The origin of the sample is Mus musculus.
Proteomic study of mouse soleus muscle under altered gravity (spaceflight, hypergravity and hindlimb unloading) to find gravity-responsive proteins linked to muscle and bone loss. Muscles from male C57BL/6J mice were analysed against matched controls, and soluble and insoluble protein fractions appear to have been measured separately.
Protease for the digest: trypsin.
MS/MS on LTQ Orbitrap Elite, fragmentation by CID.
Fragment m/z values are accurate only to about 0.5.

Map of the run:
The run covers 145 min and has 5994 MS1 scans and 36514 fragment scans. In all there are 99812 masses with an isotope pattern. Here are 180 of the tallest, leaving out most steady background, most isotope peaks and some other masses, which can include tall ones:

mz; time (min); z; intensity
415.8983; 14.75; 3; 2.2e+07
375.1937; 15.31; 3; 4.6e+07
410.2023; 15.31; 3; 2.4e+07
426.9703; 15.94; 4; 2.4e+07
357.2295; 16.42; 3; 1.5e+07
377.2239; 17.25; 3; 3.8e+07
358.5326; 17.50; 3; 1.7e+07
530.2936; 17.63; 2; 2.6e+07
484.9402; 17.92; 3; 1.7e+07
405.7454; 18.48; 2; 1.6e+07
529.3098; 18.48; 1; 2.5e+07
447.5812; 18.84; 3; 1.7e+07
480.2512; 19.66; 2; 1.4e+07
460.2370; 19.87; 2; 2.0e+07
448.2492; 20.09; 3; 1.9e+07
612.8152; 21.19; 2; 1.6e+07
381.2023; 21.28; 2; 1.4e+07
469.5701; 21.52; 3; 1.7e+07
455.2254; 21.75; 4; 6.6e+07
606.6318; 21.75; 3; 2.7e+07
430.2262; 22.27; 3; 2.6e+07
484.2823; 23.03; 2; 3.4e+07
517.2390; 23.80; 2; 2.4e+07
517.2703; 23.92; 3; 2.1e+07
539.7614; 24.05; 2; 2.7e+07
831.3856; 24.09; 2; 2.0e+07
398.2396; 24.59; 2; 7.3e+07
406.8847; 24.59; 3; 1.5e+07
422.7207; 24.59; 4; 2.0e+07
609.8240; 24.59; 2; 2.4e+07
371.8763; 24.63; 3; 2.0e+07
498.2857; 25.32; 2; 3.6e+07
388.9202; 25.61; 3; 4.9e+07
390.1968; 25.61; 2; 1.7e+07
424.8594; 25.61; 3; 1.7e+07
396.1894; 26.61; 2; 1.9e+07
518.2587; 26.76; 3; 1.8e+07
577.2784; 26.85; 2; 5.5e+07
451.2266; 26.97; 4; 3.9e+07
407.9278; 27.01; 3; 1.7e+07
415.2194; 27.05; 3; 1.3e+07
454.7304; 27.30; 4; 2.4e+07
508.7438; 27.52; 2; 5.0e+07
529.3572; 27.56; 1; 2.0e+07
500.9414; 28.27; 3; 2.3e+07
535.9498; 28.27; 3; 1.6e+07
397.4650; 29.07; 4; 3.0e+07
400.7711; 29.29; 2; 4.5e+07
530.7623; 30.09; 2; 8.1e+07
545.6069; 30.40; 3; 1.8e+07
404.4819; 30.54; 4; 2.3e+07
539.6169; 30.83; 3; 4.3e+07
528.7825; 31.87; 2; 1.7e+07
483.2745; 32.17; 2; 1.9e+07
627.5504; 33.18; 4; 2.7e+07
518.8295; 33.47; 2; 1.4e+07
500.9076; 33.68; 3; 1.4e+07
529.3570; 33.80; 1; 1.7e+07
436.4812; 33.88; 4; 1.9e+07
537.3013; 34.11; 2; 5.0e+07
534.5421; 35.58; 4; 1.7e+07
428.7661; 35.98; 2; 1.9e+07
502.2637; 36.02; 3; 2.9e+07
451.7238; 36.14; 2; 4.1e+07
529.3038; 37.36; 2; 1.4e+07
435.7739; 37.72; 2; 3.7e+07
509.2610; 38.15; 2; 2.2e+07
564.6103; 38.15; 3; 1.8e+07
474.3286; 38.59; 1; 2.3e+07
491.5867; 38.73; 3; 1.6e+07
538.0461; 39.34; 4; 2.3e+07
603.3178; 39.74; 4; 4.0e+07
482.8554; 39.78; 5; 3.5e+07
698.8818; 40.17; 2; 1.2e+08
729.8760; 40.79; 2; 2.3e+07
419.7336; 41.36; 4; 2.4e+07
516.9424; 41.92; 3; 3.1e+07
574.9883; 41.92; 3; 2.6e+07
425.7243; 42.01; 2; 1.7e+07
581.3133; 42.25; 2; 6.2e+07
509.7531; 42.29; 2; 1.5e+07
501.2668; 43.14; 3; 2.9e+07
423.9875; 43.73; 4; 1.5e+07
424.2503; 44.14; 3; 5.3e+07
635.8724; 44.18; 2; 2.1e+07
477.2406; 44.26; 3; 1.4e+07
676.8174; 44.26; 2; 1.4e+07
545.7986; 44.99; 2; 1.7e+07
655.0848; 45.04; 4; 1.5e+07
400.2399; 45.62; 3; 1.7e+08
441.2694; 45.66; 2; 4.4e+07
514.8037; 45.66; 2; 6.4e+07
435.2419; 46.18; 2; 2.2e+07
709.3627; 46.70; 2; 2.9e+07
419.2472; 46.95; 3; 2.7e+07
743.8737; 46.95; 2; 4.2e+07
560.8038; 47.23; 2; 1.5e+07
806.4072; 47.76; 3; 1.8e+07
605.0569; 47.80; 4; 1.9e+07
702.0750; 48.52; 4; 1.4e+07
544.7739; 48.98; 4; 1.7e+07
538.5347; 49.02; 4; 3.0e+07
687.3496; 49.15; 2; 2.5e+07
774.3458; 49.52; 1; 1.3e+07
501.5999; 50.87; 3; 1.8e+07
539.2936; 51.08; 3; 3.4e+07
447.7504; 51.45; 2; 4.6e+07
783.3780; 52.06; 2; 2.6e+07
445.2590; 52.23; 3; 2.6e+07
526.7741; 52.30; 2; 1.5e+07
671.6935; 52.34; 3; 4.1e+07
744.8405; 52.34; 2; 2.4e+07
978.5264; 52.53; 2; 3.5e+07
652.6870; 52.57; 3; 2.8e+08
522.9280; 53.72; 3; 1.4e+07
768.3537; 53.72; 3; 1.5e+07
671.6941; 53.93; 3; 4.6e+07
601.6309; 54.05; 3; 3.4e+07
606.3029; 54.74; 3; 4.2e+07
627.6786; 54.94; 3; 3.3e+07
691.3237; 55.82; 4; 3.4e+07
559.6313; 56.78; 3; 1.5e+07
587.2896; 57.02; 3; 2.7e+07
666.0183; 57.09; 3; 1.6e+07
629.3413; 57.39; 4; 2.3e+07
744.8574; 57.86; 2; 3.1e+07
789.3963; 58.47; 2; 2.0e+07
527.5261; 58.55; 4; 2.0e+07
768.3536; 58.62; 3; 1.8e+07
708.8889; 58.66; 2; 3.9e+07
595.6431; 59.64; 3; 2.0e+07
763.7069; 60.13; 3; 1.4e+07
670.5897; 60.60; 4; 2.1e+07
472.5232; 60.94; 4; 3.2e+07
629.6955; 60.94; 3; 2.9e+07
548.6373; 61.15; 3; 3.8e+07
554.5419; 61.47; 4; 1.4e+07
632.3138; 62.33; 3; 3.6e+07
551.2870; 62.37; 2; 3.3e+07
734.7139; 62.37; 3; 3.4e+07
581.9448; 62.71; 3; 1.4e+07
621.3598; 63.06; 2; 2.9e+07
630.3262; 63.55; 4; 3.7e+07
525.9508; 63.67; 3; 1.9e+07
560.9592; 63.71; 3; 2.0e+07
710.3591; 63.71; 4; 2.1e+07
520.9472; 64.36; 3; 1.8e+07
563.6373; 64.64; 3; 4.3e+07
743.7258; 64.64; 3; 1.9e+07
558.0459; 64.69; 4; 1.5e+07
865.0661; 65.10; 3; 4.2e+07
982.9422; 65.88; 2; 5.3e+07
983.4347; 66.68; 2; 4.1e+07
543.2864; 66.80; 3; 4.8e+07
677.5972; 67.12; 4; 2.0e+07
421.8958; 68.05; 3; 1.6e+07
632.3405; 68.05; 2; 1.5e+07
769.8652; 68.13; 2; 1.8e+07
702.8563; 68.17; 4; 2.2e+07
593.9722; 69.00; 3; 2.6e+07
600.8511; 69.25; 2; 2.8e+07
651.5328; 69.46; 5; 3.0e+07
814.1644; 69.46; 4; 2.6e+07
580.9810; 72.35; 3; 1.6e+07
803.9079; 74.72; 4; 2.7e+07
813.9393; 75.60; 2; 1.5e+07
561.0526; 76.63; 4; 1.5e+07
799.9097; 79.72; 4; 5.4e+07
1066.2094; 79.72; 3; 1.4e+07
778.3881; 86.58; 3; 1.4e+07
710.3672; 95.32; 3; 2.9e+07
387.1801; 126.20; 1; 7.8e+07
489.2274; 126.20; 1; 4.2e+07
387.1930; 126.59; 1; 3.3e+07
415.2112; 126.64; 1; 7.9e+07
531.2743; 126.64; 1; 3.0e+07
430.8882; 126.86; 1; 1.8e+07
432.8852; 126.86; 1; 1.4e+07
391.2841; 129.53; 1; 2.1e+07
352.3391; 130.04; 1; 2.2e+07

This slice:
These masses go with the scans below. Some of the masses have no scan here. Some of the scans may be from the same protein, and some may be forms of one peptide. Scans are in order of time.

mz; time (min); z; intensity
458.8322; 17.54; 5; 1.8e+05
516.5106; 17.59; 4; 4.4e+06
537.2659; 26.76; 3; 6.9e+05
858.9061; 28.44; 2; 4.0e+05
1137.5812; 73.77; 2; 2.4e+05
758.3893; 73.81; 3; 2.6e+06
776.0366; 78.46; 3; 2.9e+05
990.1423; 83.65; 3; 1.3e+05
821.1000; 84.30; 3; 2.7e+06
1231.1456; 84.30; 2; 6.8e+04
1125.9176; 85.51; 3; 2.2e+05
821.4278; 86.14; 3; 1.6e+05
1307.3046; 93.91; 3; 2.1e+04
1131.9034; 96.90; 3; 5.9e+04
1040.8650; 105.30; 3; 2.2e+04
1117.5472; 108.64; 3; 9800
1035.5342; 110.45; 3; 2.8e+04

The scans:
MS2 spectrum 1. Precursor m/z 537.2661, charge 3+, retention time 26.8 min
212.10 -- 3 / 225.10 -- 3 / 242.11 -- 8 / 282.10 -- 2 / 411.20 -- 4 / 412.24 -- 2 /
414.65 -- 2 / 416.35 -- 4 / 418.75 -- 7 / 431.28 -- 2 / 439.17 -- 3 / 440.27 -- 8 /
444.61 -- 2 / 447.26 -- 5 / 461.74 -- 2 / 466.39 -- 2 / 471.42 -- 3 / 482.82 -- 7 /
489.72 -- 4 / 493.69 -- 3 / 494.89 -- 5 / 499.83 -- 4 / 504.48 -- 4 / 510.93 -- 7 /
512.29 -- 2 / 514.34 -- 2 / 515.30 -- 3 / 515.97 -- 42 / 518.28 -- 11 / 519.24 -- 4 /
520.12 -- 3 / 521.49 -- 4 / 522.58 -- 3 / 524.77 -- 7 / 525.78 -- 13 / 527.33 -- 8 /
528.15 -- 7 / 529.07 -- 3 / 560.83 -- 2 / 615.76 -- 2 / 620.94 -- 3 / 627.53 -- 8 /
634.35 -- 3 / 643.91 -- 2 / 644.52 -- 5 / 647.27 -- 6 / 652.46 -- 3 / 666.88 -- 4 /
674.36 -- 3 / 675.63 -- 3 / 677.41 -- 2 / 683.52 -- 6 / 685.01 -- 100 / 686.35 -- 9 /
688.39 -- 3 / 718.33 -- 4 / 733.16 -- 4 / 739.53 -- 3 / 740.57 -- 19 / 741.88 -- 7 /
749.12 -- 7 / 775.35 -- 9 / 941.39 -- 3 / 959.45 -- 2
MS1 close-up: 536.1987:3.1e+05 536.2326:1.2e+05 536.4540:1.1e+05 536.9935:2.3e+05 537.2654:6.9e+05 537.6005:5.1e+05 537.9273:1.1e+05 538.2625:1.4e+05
Identified fragments: b2 at 242.11; y10^2+ at 627.53; y11^2+ at 685.01
Leading candidate: LQDQ(+0.98)DERARQGHR 0.45 or LQDQDERARQ(+0.98)GHR 0.25 or LQDQDER(+0.98)ARQGHR 0.15 or LQDQDERAR(+0.98)QGHR 0.05
Protein: Histidine rich calcium binding protein (Hrc, G5E8J6)

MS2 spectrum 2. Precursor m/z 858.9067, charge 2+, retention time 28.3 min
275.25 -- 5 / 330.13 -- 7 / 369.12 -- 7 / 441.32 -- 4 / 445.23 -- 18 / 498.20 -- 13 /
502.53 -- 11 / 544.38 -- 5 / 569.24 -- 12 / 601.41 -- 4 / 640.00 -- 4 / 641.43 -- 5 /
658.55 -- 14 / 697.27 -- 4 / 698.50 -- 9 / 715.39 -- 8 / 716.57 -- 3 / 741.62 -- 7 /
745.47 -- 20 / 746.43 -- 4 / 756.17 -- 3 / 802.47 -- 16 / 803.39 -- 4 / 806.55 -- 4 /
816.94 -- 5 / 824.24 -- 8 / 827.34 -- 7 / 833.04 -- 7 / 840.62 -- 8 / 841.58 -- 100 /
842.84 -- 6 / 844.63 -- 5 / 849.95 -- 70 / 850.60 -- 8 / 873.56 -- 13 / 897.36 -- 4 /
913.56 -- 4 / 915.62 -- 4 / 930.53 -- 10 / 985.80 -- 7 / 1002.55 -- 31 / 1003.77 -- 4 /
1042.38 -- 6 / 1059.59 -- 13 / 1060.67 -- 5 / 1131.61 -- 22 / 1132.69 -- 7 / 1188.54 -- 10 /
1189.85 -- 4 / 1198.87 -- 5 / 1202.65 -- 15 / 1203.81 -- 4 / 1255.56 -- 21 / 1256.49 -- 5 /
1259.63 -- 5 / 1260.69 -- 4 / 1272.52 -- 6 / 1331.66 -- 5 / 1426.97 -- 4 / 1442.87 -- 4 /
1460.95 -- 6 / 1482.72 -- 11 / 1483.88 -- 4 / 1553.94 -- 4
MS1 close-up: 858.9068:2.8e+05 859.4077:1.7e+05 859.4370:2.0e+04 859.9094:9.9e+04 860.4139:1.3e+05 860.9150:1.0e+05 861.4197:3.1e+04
Identified fragments: none
Leading candidate: unassigned

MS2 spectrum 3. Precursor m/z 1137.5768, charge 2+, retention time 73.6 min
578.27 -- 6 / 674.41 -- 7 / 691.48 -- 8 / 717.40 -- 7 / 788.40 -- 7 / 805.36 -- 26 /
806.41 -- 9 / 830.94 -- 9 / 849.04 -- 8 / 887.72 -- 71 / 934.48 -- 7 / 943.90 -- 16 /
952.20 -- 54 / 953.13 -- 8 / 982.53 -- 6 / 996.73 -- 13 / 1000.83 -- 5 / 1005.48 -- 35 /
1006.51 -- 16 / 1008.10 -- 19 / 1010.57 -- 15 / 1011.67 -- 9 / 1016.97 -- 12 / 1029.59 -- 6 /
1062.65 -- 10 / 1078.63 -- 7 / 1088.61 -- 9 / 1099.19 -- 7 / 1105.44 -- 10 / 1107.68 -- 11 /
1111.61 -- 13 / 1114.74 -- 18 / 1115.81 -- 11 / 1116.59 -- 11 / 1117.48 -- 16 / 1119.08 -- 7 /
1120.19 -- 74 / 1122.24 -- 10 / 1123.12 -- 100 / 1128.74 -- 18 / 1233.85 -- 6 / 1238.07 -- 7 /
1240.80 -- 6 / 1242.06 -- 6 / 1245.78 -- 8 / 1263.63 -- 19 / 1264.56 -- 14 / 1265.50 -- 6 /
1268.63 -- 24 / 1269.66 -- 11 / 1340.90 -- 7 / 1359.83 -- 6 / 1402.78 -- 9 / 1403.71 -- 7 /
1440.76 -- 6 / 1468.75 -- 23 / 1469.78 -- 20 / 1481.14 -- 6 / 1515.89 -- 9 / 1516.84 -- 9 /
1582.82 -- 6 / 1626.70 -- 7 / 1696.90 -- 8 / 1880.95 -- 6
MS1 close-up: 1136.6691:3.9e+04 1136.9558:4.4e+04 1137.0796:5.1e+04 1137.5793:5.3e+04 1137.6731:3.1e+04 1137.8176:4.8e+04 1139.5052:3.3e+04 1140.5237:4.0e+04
Identified fragments: y6-NH3 at 674.41; y6 at 691.48; y7-NH3 at 788.40; y7 at 805.36; y7 iso1 at 806.41; y14^2+ at 830.94; b14^2+ at 849.04; y15^2+ at 887.72; y8 at 934.48; y16^2+ at 952.20; a8 at 982.53; y9 at 1005.48; y9 iso1 at 1006.51; b8 at 1010.57; b8 iso1 at 1011.67; y17^2+ at 1016.97; a9 at 1111.61; y10-NH3 at 1117.48; y11 at 1263.63; y11 iso1 at 1264.56; b10 at 1268.63; b10 iso1 at 1269.66; a12 at 1440.76; b12 at 1468.75; b12 iso1 at 1469.78; b13 at 1582.82; b14 at 1696.90; b16 at 1880.95
Leading candidate: LQEEIQLREEAENNLAAFR isolated at M+1 0.90
Protein: Desmin (Des, P31001)

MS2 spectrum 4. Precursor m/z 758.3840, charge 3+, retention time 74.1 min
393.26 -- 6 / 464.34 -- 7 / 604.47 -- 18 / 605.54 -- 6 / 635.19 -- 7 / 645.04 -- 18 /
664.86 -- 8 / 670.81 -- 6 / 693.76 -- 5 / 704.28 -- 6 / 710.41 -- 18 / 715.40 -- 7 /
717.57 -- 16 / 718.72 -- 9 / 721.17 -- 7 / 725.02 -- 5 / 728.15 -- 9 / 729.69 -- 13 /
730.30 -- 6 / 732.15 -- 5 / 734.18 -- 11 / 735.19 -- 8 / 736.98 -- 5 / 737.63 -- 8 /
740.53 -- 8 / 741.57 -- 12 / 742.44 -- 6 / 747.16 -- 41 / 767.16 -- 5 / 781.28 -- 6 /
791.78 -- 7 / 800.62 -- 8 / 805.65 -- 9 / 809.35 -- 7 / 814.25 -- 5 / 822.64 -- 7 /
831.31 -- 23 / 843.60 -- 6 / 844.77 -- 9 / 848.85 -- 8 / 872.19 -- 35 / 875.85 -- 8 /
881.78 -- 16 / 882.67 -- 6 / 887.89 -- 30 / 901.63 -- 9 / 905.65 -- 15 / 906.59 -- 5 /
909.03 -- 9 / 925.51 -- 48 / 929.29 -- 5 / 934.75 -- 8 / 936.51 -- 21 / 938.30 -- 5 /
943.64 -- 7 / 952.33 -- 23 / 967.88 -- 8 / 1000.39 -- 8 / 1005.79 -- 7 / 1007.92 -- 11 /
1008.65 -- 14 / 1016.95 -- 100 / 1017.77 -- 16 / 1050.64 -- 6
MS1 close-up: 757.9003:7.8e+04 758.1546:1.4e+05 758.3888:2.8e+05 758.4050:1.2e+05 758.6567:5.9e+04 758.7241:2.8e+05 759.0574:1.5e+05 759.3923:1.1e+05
Identified fragments: y3 at 393.26; y4 at 464.34; y12^2+ at 710.41; b6 at 741.57; b6 iso1 at 742.44; y7 at 805.65; y14^2+ at 831.31; b14^2+ at 848.85; y15^2+ at 887.89; b15^2+ at 905.65; y16^2+ at 952.33; y17^2+ at 1016.95
Leading candidate: LQEEIQLREEAENNLAAFR 0.90
Protein: Desmin (Des, P31001)

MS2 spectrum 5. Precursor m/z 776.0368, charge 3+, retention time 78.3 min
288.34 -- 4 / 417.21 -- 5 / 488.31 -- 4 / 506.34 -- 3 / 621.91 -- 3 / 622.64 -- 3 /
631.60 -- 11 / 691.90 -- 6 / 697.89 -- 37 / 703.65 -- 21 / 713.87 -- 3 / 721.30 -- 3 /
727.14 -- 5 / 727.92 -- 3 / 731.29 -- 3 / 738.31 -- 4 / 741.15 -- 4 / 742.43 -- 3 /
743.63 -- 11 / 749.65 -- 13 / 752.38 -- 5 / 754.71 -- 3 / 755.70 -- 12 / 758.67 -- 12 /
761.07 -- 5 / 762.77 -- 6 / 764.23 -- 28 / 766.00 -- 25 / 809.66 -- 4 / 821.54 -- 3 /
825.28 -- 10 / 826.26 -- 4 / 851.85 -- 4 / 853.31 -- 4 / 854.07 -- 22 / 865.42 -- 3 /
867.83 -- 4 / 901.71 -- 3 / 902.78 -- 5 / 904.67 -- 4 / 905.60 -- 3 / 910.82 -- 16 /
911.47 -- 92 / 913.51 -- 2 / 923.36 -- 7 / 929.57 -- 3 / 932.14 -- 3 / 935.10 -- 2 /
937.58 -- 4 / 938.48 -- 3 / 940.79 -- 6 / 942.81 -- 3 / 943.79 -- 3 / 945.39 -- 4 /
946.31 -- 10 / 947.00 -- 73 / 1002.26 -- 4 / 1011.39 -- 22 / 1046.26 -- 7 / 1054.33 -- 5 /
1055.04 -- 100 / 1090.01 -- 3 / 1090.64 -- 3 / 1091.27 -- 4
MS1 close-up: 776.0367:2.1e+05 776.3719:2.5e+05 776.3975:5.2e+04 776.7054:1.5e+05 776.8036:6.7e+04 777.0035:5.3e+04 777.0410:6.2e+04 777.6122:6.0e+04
Identified fragments: y2 at 288.34; b5 at 506.34; y10^2+ at 621.91; y16^3+ at 631.60; y18^3+ at 703.65; y12^2+ at 743.63; y13^2+ at 825.28; y15^2+ at 910.82; y16^2+ or b17-H2O^2+ at 946.31; y19^2+ at 1090.01
Leading candidate: FASEAN(+0.98)GYQDNIARLEEEIR 0.50 or FASEANGYQ(+0.98)DNIARLEEEIR 0.25 or FASEANGYQDN(+0.98)IARLEEEIR 0.20
Protein: Desmin (Des, P31001)

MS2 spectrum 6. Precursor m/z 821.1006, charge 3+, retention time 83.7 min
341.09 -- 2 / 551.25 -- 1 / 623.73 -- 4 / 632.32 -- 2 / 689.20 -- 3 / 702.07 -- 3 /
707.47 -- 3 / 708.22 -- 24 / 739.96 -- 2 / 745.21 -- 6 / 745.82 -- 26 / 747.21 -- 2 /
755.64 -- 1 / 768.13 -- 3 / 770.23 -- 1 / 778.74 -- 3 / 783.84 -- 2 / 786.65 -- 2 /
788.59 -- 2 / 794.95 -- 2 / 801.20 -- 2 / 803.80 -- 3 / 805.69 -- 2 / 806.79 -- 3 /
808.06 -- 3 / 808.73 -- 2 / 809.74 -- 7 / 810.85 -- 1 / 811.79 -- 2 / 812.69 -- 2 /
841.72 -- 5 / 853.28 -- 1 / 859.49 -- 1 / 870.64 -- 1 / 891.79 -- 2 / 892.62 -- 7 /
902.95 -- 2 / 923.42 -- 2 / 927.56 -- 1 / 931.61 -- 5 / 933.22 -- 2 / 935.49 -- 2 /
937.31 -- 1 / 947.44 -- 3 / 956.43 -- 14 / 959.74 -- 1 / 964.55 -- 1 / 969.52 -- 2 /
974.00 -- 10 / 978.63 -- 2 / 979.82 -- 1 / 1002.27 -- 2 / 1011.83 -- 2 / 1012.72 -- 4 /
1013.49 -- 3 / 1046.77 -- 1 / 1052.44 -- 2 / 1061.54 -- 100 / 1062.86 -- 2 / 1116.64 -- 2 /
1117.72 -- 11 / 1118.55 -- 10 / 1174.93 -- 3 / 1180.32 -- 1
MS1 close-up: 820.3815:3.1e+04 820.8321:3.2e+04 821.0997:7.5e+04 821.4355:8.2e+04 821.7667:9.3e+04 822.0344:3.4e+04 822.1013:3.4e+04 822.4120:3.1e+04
Identified fragments: b3 at 341.09; y19^3+ at 745.82; y13^2+ at 768.13; b14^2+ at 808.73; y16^2+ at 956.43; y17^2+ at 1012.72; y18^2+ at 1061.54; y19^2+ at 1117.72
Leading candidate: INLPIQTFSALNFRETSPEQR 0.99
Protein: Desmin (Des, P31001)

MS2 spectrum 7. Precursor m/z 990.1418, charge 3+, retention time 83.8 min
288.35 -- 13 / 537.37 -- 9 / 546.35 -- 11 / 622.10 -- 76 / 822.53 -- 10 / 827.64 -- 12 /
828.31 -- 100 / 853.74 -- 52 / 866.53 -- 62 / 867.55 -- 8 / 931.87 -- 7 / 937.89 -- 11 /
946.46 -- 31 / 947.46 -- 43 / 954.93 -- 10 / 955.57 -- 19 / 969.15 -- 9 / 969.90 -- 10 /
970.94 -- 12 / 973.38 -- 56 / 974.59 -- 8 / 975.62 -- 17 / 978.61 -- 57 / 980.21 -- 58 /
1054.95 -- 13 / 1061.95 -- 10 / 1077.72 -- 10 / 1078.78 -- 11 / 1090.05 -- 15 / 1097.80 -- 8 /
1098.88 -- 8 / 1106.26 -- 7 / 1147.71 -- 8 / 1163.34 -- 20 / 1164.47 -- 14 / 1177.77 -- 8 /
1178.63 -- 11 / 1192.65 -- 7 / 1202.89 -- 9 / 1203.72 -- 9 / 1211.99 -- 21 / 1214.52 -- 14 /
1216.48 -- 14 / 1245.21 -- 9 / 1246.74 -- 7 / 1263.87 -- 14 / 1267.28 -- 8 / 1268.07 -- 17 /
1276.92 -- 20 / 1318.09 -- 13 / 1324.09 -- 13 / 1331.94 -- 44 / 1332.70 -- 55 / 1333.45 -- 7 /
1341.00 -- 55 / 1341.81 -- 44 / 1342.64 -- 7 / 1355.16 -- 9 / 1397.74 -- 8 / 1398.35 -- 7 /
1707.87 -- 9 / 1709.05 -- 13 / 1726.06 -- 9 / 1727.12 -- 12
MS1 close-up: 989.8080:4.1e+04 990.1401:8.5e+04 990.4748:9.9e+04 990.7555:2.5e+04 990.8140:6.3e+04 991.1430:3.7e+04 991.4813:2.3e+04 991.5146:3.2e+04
Identified fragments: y2 at 288.35; y4 at 546.35; y10^2+ at 622.10; y21^3+ at 828.31; y14^2+ at 853.74; y22^3+ at 866.53; y16^2+ at 946.46; y24^3+ at 947.46; y18^2+ at 1054.95; b9 at 1077.72; y19^2+ at 1090.05; b20^2+ at 1147.71; b21^2+ at 1211.99; b22-NH3^2+ or b22-H2O^2+ at 1268.07; b22^2+ at 1276.92; b23^2+ at 1341.00; b24^2+ at 1397.74
Leading candidate: ELEDRFASEAN(+0.98)GYQDNIARLEEEIR 0.80
Protein: Desmin (Des, P31001), if the peptide is right

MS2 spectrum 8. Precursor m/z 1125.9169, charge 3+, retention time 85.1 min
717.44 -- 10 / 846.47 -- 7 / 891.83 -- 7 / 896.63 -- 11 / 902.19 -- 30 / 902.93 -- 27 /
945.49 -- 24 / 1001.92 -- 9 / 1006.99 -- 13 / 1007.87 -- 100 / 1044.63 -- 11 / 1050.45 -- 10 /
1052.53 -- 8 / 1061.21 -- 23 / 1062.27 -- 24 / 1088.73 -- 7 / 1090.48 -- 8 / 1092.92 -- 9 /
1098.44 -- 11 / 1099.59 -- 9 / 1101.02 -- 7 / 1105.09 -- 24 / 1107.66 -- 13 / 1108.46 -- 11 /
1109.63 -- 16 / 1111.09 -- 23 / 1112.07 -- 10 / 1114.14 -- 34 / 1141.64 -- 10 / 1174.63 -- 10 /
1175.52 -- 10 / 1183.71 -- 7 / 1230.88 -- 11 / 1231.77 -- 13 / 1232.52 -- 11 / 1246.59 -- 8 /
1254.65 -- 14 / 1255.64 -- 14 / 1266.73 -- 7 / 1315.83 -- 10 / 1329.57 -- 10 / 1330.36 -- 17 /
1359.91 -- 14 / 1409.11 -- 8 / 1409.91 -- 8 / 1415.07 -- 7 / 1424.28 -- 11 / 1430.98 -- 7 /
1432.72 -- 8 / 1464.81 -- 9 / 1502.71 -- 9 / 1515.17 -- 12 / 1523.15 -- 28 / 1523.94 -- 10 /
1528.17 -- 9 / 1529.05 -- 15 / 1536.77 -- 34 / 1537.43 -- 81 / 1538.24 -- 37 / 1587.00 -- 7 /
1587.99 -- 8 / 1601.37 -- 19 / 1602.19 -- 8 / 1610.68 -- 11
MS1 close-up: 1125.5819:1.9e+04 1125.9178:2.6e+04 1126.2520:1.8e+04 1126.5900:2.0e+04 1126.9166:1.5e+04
Identified fragments: y6 at 717.44; y7 at 846.47; y15^2+ at 891.83; y24^3+ at 945.49; y27^3+ at 1050.45; y18^2+ at 1061.21; b10 at 1141.64; y20^2+ at 1174.63; y10-NH3 at 1246.59; b11 at 1254.65; b11 iso1 at 1255.64; b23^2+ at 1329.57; b13 at 1464.81; b27^2+ at 1536.77
Leading candidate: LLEGEESRINLPIQTFSALNFRETSPEQR isolated at M+1 0.80 or LLEGEESRINLPIQ(+0.98)TFSALNFRETSPEQR 0.05
Protein: Desmin (Des, P31001)

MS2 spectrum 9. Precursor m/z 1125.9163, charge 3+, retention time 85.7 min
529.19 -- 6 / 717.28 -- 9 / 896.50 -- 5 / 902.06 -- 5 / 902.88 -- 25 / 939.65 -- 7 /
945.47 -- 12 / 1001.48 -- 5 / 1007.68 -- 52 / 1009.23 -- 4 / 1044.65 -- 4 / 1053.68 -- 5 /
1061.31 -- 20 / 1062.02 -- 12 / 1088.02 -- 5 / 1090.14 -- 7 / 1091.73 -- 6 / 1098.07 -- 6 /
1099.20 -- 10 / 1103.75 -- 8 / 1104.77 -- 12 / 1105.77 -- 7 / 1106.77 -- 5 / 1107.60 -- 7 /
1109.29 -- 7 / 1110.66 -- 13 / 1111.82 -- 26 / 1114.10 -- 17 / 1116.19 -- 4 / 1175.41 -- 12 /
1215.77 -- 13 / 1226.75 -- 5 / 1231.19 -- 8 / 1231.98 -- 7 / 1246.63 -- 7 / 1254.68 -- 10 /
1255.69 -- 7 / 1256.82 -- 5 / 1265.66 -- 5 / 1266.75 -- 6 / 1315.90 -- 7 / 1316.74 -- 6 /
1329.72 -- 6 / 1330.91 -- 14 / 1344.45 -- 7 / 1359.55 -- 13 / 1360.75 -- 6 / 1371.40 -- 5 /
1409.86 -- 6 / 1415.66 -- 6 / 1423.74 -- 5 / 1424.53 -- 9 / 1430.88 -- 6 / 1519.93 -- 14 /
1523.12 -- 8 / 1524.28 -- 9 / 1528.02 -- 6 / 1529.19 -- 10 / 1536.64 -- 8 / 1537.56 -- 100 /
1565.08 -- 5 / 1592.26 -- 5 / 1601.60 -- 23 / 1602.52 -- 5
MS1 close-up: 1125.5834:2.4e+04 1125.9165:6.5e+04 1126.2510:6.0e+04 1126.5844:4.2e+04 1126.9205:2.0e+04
Identified fragments: y4 at 529.19; y6 at 717.28; y24^3+ at 945.47; y18^2+ at 1061.31; b20-H2O^2+ at 1104.77; y21^2+ at 1231.19; y10-NH3 at 1246.63; b11 at 1254.68; b11 iso1 at 1255.69; b23^2+ at 1329.72; y11-NH3 at 1359.55; b25^2+ at 1423.74; b27^2+ at 1536.64
Leading candidate: LLEGEESRINLPIQTFSALNFRETSPEQR isolated at M+1 0.50
Protein: Desmin (Des, P31001), if the peptide is right

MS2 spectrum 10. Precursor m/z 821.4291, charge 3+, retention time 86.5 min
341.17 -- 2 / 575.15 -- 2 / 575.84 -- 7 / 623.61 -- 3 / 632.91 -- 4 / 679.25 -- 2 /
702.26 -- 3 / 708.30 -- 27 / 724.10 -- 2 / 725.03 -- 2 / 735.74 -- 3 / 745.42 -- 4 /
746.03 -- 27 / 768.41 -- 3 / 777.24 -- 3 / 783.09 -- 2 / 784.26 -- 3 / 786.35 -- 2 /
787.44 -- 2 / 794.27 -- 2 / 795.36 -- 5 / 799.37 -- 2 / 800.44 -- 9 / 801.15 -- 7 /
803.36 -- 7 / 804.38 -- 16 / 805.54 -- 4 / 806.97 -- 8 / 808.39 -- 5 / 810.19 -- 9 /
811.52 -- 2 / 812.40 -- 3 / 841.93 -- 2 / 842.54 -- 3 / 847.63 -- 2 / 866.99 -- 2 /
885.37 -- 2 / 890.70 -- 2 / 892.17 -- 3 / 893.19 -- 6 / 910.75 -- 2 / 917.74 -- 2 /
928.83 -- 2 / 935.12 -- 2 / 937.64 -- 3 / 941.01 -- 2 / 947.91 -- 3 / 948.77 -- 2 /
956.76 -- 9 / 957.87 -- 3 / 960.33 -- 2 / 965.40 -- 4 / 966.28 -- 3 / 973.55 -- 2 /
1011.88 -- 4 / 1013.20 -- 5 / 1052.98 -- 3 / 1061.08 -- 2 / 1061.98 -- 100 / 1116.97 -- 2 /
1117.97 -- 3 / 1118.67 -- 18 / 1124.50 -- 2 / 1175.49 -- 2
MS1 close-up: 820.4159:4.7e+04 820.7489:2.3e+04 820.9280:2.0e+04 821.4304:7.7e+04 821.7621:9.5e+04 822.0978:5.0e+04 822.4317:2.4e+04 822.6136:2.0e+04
Against scan 6, this peptide measures about 0.99 Da heavier. Shared peaks include scan 6's b3, y13^2+, y16^2+, y17^2+, y18^2+ and y19^3+.
Identified fragments: b3 at 341.17; y10^2+ at 632.91; y18^3+ at 708.30; y12^2+ at 725.03; y19^3+ at 746.03; y13^2+ at 768.41; y14^2+ at 841.93; y16^2+ at 956.76; y17^2+ at 1013.20; y18^2+ at 1061.98
Leading candidate: INLPIQTFSALNFRETSPEQ(+0.98)R 0.80 or INLPIQTFSALN(+0.98)FRETSPEQR 0.10
Protein: Desmin (Des, P31001)

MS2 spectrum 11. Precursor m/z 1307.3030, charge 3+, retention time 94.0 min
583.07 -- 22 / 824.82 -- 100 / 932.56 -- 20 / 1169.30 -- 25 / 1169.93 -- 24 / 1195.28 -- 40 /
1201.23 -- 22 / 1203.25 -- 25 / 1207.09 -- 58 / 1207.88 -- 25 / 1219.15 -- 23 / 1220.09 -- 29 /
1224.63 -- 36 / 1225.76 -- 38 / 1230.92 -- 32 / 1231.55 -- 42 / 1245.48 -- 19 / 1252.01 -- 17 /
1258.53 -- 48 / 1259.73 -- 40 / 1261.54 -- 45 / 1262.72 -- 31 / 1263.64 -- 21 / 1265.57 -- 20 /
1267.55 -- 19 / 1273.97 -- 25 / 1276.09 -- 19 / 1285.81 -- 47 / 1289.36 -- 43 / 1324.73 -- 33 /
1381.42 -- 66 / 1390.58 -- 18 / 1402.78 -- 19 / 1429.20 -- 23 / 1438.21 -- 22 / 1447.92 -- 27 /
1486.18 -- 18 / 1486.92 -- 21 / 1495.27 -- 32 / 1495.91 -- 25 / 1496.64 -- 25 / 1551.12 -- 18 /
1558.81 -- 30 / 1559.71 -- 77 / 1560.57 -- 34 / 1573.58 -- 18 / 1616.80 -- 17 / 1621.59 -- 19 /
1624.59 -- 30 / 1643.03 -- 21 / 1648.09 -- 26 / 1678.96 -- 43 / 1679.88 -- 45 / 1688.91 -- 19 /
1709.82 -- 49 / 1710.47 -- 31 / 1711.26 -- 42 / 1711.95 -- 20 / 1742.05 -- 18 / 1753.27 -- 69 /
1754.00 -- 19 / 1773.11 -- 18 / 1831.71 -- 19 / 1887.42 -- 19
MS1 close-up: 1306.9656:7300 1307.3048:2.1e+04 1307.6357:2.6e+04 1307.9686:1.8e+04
Identified fragments: y7 at 932.56; y21^2+ at 1203.25; b33^3+ at 1258.53; y10 at 1261.54; y10 iso1 at 1262.72; y12 at 1447.92; b13-H2O at 1496.64; y27^2+ at 1558.81; b30^2+ at 1709.82; b15 at 1742.05; y30^2+ at 1753.27
Leading candidate: MVALMQEKNDLQLQVQSEADSLADAEERC(+57.02)DQLIK isolated at M+1 0.40 or MVALMQEKNDLQ(+0.98)LQVQSEADSLADAEERC(+57.02)DQLIK 0.25 or MVALMQEKNDLQLQVQ(+0.98)SEADSLADAEERC(+57.02)DQLIK 0.05 or MVALMQEKN(+0.98)DLQLQVQSEADSLADAEERC(+57.02)DQLIK 0.05
Protein: Myosin-1 (Myh1, Q5SX40), if the peptide is right

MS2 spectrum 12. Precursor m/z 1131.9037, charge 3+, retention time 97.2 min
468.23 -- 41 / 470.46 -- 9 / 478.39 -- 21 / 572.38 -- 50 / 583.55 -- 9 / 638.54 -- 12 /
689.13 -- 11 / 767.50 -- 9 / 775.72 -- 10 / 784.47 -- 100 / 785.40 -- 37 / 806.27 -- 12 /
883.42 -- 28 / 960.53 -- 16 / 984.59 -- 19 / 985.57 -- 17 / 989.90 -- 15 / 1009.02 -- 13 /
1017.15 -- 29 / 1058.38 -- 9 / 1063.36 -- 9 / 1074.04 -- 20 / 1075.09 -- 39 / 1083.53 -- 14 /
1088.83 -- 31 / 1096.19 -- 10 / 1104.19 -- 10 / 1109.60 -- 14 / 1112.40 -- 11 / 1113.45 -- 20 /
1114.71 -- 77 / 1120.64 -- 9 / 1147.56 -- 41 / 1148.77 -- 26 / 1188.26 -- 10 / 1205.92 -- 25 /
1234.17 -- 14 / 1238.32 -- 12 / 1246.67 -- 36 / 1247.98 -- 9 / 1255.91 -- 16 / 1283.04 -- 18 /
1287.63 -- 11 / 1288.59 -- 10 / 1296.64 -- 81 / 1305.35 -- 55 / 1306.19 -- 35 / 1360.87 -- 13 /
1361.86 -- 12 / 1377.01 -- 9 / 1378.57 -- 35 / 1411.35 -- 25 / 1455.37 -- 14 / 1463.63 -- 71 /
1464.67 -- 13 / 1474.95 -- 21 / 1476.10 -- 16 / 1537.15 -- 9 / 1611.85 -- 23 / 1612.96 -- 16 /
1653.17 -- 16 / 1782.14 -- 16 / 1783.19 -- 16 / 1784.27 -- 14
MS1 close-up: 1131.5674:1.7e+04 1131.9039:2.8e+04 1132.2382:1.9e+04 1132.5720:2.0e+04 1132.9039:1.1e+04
Identified fragments: b4 at 468.23; y4 at 572.38; b6 at 638.54; b13^2+ at 689.13; y6-NH3 at 767.50; y6 at 784.47; y6 iso1 at 785.40; y7 at 883.42; y8 at 984.59; y16^2+ at 1009.02; b18^2+ at 1017.15; b20-H2O^2+ at 1114.71; y18-H2O^2+ at 1120.64; y9 at 1147.56; y10 at 1246.67; b22^2+ at 1255.91; b23^2+ at 1305.35; y11 at 1360.87; y11 iso1 at 1361.86; y23^2+ at 1378.57; b25^2+ at 1411.35; y25^2+ at 1463.63; y13 at 1611.85; y13 iso1 at 1612.96; b16 at 1782.14; b16 iso1 at 1783.19
Leading candidate: RVPDGLPSALEQLYLEHNNVYTVPDSYFR isolated at M+1 0.85
Protein: Fibromodulin (Fmod, P50608)

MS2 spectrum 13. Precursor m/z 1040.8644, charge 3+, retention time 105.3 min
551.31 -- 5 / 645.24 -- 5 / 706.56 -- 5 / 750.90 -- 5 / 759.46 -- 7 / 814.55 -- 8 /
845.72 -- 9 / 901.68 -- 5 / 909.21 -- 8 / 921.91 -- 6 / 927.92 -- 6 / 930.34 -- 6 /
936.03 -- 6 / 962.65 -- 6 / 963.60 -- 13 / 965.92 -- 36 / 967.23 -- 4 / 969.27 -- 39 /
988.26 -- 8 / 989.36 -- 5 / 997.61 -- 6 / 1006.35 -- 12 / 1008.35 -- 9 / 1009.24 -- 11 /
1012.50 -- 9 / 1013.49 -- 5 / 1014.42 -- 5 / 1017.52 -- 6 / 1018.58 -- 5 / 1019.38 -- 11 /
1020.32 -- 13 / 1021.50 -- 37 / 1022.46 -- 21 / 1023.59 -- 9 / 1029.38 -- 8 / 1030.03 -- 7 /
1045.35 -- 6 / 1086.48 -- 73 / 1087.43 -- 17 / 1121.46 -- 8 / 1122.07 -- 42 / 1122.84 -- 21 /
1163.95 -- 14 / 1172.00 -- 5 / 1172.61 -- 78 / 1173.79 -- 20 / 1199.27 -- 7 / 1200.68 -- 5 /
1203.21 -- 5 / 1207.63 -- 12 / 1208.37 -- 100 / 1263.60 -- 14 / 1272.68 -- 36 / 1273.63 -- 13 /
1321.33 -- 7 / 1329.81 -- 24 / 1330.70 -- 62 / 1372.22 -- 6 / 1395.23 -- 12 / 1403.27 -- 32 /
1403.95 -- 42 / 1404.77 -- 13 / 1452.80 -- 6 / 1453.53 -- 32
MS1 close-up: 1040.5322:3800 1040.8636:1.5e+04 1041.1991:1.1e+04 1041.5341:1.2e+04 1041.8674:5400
Identified fragments: y7-NH3 at 814.55; y15^2+ at 845.72; y17^2+ at 965.92; y26^3+ at 969.27; y18^2+ at 1030.03; y19^2+ at 1086.48; y20^2+ at 1122.07; y21^2+ at 1172.61; y22^2+ at 1208.37; y23^2+ at 1272.68; y25^2+ at 1403.95; y26^2+ at 1453.53
Leading candidate: SQVM(+15.99)DEATALQLQEGLTSIEEVTKN(+0.98)LQK 0.45 or SQVM(+15.99)DEATALQLQEGLTSIEEVTKNLQ(+0.98)K 0.20 or SQVM(+15.99)DEATALQLQ(+0.98)EGLTSIEEVTKNLQK 0.10
Protein: Plectin (Plec, Q9QXS1), if the peptide is right

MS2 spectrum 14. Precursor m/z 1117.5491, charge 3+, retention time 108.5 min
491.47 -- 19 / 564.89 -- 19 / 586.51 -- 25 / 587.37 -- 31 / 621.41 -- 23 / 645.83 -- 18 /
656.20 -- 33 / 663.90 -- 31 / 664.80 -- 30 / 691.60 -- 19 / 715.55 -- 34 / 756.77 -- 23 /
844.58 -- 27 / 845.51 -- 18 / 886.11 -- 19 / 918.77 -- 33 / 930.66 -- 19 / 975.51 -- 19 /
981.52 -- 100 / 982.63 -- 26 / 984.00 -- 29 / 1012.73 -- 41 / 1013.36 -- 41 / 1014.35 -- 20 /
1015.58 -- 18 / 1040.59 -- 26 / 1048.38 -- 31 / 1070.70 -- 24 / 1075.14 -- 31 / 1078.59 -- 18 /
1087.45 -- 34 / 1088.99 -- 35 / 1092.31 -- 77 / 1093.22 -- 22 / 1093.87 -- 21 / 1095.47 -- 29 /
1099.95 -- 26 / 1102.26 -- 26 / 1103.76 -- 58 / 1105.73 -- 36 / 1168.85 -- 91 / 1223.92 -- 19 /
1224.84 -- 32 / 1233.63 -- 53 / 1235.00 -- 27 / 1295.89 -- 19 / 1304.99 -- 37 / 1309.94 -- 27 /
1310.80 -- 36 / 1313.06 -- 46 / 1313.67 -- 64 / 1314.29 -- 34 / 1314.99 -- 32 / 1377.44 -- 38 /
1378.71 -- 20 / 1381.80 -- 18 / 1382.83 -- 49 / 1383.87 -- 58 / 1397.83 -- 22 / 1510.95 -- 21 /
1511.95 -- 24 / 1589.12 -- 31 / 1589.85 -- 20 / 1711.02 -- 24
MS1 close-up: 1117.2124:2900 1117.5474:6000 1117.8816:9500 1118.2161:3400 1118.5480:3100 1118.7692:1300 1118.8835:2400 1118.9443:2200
Identified fragments: none
Leading candidate: no confident match

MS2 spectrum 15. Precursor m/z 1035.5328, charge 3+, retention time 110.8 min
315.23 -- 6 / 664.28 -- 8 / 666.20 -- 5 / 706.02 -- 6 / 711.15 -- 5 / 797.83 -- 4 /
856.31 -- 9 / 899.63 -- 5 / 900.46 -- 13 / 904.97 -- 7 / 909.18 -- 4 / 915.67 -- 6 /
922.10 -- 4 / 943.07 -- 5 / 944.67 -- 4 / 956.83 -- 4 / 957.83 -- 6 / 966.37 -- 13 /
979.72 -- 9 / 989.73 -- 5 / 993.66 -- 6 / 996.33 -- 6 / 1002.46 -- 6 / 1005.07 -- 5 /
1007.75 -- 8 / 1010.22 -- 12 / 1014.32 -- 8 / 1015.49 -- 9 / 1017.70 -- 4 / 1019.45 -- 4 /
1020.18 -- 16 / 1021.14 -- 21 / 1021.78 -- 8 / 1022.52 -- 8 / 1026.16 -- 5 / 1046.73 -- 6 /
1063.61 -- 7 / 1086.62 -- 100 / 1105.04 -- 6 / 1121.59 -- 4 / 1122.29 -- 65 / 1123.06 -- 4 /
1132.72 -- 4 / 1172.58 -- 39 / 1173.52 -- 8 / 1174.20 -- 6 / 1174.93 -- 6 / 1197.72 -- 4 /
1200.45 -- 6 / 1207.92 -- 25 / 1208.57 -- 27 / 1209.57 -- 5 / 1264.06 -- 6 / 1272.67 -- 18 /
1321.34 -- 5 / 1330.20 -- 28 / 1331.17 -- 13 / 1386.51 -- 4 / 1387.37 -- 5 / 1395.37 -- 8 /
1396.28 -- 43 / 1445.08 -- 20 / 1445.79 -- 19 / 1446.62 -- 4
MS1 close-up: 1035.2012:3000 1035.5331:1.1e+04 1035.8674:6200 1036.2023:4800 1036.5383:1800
Identified fragments: b3 at 315.23; y16-H2O^2+ at 900.46; b18-H2O^2+ at 943.07; y17^2+ at 966.37; y18-H2O^2+ at 1021.14; y19^2+ at 1086.62; y20^2+ at 1122.29; y21^2+ at 1172.58; y22^2+ at 1208.57; y23^2+ or y11-NH3 at 1272.67; y24^2+ at 1330.20; y26^2+ at 1445.08
Leading candidate: SQVMDEATALQLQEGLTSIEEVTKN(+0.98)LQK 0.45 or SQVMDEATALQLQ(+0.98)EGLTSIEEVTKNLQK 0.20 or SQVMDEATALQLQEGLTSIEEVTKNLQ(+0.98)K 0.20
Protein: Plectin (Plec, Q9QXS1), if the peptide is right

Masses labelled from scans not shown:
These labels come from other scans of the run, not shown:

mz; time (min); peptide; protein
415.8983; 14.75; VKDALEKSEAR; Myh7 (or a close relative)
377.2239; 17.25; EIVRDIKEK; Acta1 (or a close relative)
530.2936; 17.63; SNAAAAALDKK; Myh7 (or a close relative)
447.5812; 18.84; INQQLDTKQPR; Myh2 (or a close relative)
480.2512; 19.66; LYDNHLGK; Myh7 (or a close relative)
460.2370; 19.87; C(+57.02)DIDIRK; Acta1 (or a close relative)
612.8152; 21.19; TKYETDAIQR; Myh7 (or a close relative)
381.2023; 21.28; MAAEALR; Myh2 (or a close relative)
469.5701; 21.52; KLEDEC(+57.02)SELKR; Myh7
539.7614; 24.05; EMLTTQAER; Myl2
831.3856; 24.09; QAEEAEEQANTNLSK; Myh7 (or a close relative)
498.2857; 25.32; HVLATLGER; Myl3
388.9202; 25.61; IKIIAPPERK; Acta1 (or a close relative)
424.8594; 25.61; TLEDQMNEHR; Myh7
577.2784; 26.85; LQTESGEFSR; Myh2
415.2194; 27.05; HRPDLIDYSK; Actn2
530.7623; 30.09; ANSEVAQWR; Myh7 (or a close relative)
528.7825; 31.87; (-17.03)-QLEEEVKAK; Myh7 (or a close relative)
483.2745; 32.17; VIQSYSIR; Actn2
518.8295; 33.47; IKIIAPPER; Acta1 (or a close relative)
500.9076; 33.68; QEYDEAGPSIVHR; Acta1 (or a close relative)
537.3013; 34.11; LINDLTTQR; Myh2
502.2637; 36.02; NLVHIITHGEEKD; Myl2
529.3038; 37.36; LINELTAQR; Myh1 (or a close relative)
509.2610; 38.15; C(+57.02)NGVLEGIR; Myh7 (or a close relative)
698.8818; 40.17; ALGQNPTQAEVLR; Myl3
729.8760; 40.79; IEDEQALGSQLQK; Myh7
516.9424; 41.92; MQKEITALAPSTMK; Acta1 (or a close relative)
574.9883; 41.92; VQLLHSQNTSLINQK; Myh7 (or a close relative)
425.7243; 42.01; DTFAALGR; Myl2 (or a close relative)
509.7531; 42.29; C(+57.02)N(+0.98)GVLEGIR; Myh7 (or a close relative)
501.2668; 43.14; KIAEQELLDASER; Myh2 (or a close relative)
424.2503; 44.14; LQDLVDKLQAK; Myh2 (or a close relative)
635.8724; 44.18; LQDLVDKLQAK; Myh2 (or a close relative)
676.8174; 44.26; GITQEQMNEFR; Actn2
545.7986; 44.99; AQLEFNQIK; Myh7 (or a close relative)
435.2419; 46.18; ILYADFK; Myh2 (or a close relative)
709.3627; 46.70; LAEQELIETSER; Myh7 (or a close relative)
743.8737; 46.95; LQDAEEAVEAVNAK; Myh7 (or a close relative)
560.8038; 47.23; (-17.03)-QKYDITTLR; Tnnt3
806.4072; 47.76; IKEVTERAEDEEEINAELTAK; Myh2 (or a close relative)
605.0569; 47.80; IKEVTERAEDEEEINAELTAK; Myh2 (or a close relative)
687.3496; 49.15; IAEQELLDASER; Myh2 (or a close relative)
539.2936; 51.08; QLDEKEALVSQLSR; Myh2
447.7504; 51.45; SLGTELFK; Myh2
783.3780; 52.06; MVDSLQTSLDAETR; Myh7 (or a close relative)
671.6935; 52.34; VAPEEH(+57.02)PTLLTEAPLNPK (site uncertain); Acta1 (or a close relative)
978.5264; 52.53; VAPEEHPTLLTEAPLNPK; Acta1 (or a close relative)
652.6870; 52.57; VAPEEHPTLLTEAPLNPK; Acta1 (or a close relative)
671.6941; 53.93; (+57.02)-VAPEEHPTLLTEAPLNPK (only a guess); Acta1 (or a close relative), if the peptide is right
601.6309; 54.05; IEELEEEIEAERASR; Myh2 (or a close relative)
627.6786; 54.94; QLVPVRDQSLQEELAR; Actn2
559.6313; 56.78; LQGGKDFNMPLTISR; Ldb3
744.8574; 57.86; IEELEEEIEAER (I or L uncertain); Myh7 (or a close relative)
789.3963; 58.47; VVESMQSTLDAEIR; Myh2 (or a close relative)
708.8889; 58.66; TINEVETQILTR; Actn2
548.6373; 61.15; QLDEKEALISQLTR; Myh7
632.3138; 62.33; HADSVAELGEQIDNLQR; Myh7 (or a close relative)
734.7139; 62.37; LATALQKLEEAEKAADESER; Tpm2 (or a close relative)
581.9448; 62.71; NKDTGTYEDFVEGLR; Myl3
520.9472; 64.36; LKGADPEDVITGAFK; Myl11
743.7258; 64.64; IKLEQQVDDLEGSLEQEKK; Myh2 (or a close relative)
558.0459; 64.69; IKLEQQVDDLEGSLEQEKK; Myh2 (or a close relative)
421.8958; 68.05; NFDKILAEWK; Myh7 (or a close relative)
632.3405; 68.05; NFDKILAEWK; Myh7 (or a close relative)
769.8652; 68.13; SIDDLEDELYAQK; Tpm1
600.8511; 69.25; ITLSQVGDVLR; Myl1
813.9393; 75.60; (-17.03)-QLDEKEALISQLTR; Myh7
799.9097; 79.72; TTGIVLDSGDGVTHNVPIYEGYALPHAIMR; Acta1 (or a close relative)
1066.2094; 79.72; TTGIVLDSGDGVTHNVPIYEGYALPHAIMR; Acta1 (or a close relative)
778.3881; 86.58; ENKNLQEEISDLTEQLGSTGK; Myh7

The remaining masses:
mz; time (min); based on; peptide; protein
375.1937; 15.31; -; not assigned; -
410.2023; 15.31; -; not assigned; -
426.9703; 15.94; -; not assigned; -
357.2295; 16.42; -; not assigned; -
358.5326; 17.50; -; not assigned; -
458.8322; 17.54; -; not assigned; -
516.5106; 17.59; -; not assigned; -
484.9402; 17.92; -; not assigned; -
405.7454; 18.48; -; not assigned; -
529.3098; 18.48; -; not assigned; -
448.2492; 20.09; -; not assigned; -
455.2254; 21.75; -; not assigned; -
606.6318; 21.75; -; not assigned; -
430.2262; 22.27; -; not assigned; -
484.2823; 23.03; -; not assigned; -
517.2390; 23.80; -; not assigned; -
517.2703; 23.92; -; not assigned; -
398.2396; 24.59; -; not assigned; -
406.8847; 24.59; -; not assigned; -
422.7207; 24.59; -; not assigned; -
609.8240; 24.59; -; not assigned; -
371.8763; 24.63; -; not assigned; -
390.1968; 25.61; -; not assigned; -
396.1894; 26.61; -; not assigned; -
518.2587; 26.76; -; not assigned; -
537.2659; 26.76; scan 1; LQDQ(+0.98)DERARQGHR (site uncertain); Hrc
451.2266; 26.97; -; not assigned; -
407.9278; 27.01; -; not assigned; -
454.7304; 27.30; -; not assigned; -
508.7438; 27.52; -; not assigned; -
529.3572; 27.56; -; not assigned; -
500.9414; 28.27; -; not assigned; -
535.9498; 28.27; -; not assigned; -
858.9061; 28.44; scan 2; not assigned; -
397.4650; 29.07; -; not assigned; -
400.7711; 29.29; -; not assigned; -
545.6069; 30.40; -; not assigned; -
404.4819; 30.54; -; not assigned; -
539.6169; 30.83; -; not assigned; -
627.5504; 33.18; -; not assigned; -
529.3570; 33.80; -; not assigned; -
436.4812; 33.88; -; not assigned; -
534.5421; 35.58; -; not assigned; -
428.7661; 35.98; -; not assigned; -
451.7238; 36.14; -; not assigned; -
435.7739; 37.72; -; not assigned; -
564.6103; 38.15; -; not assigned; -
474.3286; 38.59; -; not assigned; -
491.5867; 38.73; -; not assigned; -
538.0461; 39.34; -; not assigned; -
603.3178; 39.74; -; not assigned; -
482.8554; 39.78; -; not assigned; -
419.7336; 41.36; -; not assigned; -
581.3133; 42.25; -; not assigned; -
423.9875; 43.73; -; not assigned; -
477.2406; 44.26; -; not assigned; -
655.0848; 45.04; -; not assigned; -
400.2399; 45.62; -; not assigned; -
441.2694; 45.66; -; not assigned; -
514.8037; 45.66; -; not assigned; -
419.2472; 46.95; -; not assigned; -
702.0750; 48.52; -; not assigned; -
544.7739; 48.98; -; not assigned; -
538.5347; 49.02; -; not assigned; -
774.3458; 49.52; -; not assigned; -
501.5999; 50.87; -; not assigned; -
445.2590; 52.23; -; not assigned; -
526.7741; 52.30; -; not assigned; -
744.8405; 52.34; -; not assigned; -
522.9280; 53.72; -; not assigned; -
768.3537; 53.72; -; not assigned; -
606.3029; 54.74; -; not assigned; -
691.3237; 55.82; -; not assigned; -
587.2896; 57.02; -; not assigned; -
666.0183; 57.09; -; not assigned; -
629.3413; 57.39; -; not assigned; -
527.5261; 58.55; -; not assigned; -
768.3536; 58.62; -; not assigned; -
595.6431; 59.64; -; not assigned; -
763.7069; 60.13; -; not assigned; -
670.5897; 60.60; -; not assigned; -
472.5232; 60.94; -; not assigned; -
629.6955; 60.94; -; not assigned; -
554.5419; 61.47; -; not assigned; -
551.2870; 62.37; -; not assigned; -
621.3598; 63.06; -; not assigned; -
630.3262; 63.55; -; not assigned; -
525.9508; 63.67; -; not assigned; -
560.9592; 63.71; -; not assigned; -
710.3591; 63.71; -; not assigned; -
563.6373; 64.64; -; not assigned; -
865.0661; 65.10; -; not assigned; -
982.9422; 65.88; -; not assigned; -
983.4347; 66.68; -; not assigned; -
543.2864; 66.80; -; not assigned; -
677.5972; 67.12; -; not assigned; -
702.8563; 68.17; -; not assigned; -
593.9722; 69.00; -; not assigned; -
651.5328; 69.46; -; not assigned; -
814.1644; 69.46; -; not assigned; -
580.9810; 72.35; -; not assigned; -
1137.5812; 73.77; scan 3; LQEEIQLREEAENNLAAFR isolated at M+1; Des
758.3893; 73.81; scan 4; LQEEIQLREEAENNLAAFR; Des
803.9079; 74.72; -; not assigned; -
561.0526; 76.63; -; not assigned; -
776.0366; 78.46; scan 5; FASEAN(+0.98)GYQDNIARLEEEIR (site uncertain); Des
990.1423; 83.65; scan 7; ELEDRFASEAN(+0.98)GYQDNIARLEEEIR (uncertain); Des, if the peptide is right
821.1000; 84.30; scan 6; INLPIQTFSALNFRETSPEQR; Des
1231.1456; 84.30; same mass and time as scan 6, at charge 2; INLPIQTFSALNFRETSPEQR; Des
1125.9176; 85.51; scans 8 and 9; LLEGEESRINLPIQTFSALNFRETSPEQR isolated at M+1 (uncertain); Des
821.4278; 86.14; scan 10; INLPIQTFSALNFRETSPEQ(+0.98)R (site uncertain); Des
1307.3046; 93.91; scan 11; MVALMQEKNDLQLQVQSEADSLADAEERC(+57.02)DQLIK isolated at M+1 (only a guess); Myh1, if the peptide is right
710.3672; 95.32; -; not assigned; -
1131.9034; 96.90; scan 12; RVPDGLPSALEQLYLEHNNVYTVPDSYFR isolated at M+1; Fmod
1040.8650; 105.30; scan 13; SQVM(+15.99)DEATALQLQEGLTSIEEVTKN(+0.98)LQK (only a guess); Plec, if the peptide is right
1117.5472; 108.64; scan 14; not assigned; -
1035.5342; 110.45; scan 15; SQVMDEATALQLQEGLTSIEEVTKN(+0.98)LQK (only a guess); Plec, if the peptide is right
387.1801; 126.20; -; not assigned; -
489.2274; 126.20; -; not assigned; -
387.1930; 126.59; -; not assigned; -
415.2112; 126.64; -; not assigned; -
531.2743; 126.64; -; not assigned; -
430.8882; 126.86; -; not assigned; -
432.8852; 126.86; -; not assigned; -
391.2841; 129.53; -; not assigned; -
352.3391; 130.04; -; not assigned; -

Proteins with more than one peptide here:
- Scans 3, 4, 5, 6, 8 and 10: 4 peptides of Desmin (Des, P31001). These scans cover residues 193-211, 355-374 and 407-435 of its 469 residues. Scans 7 and 9 may belong here too.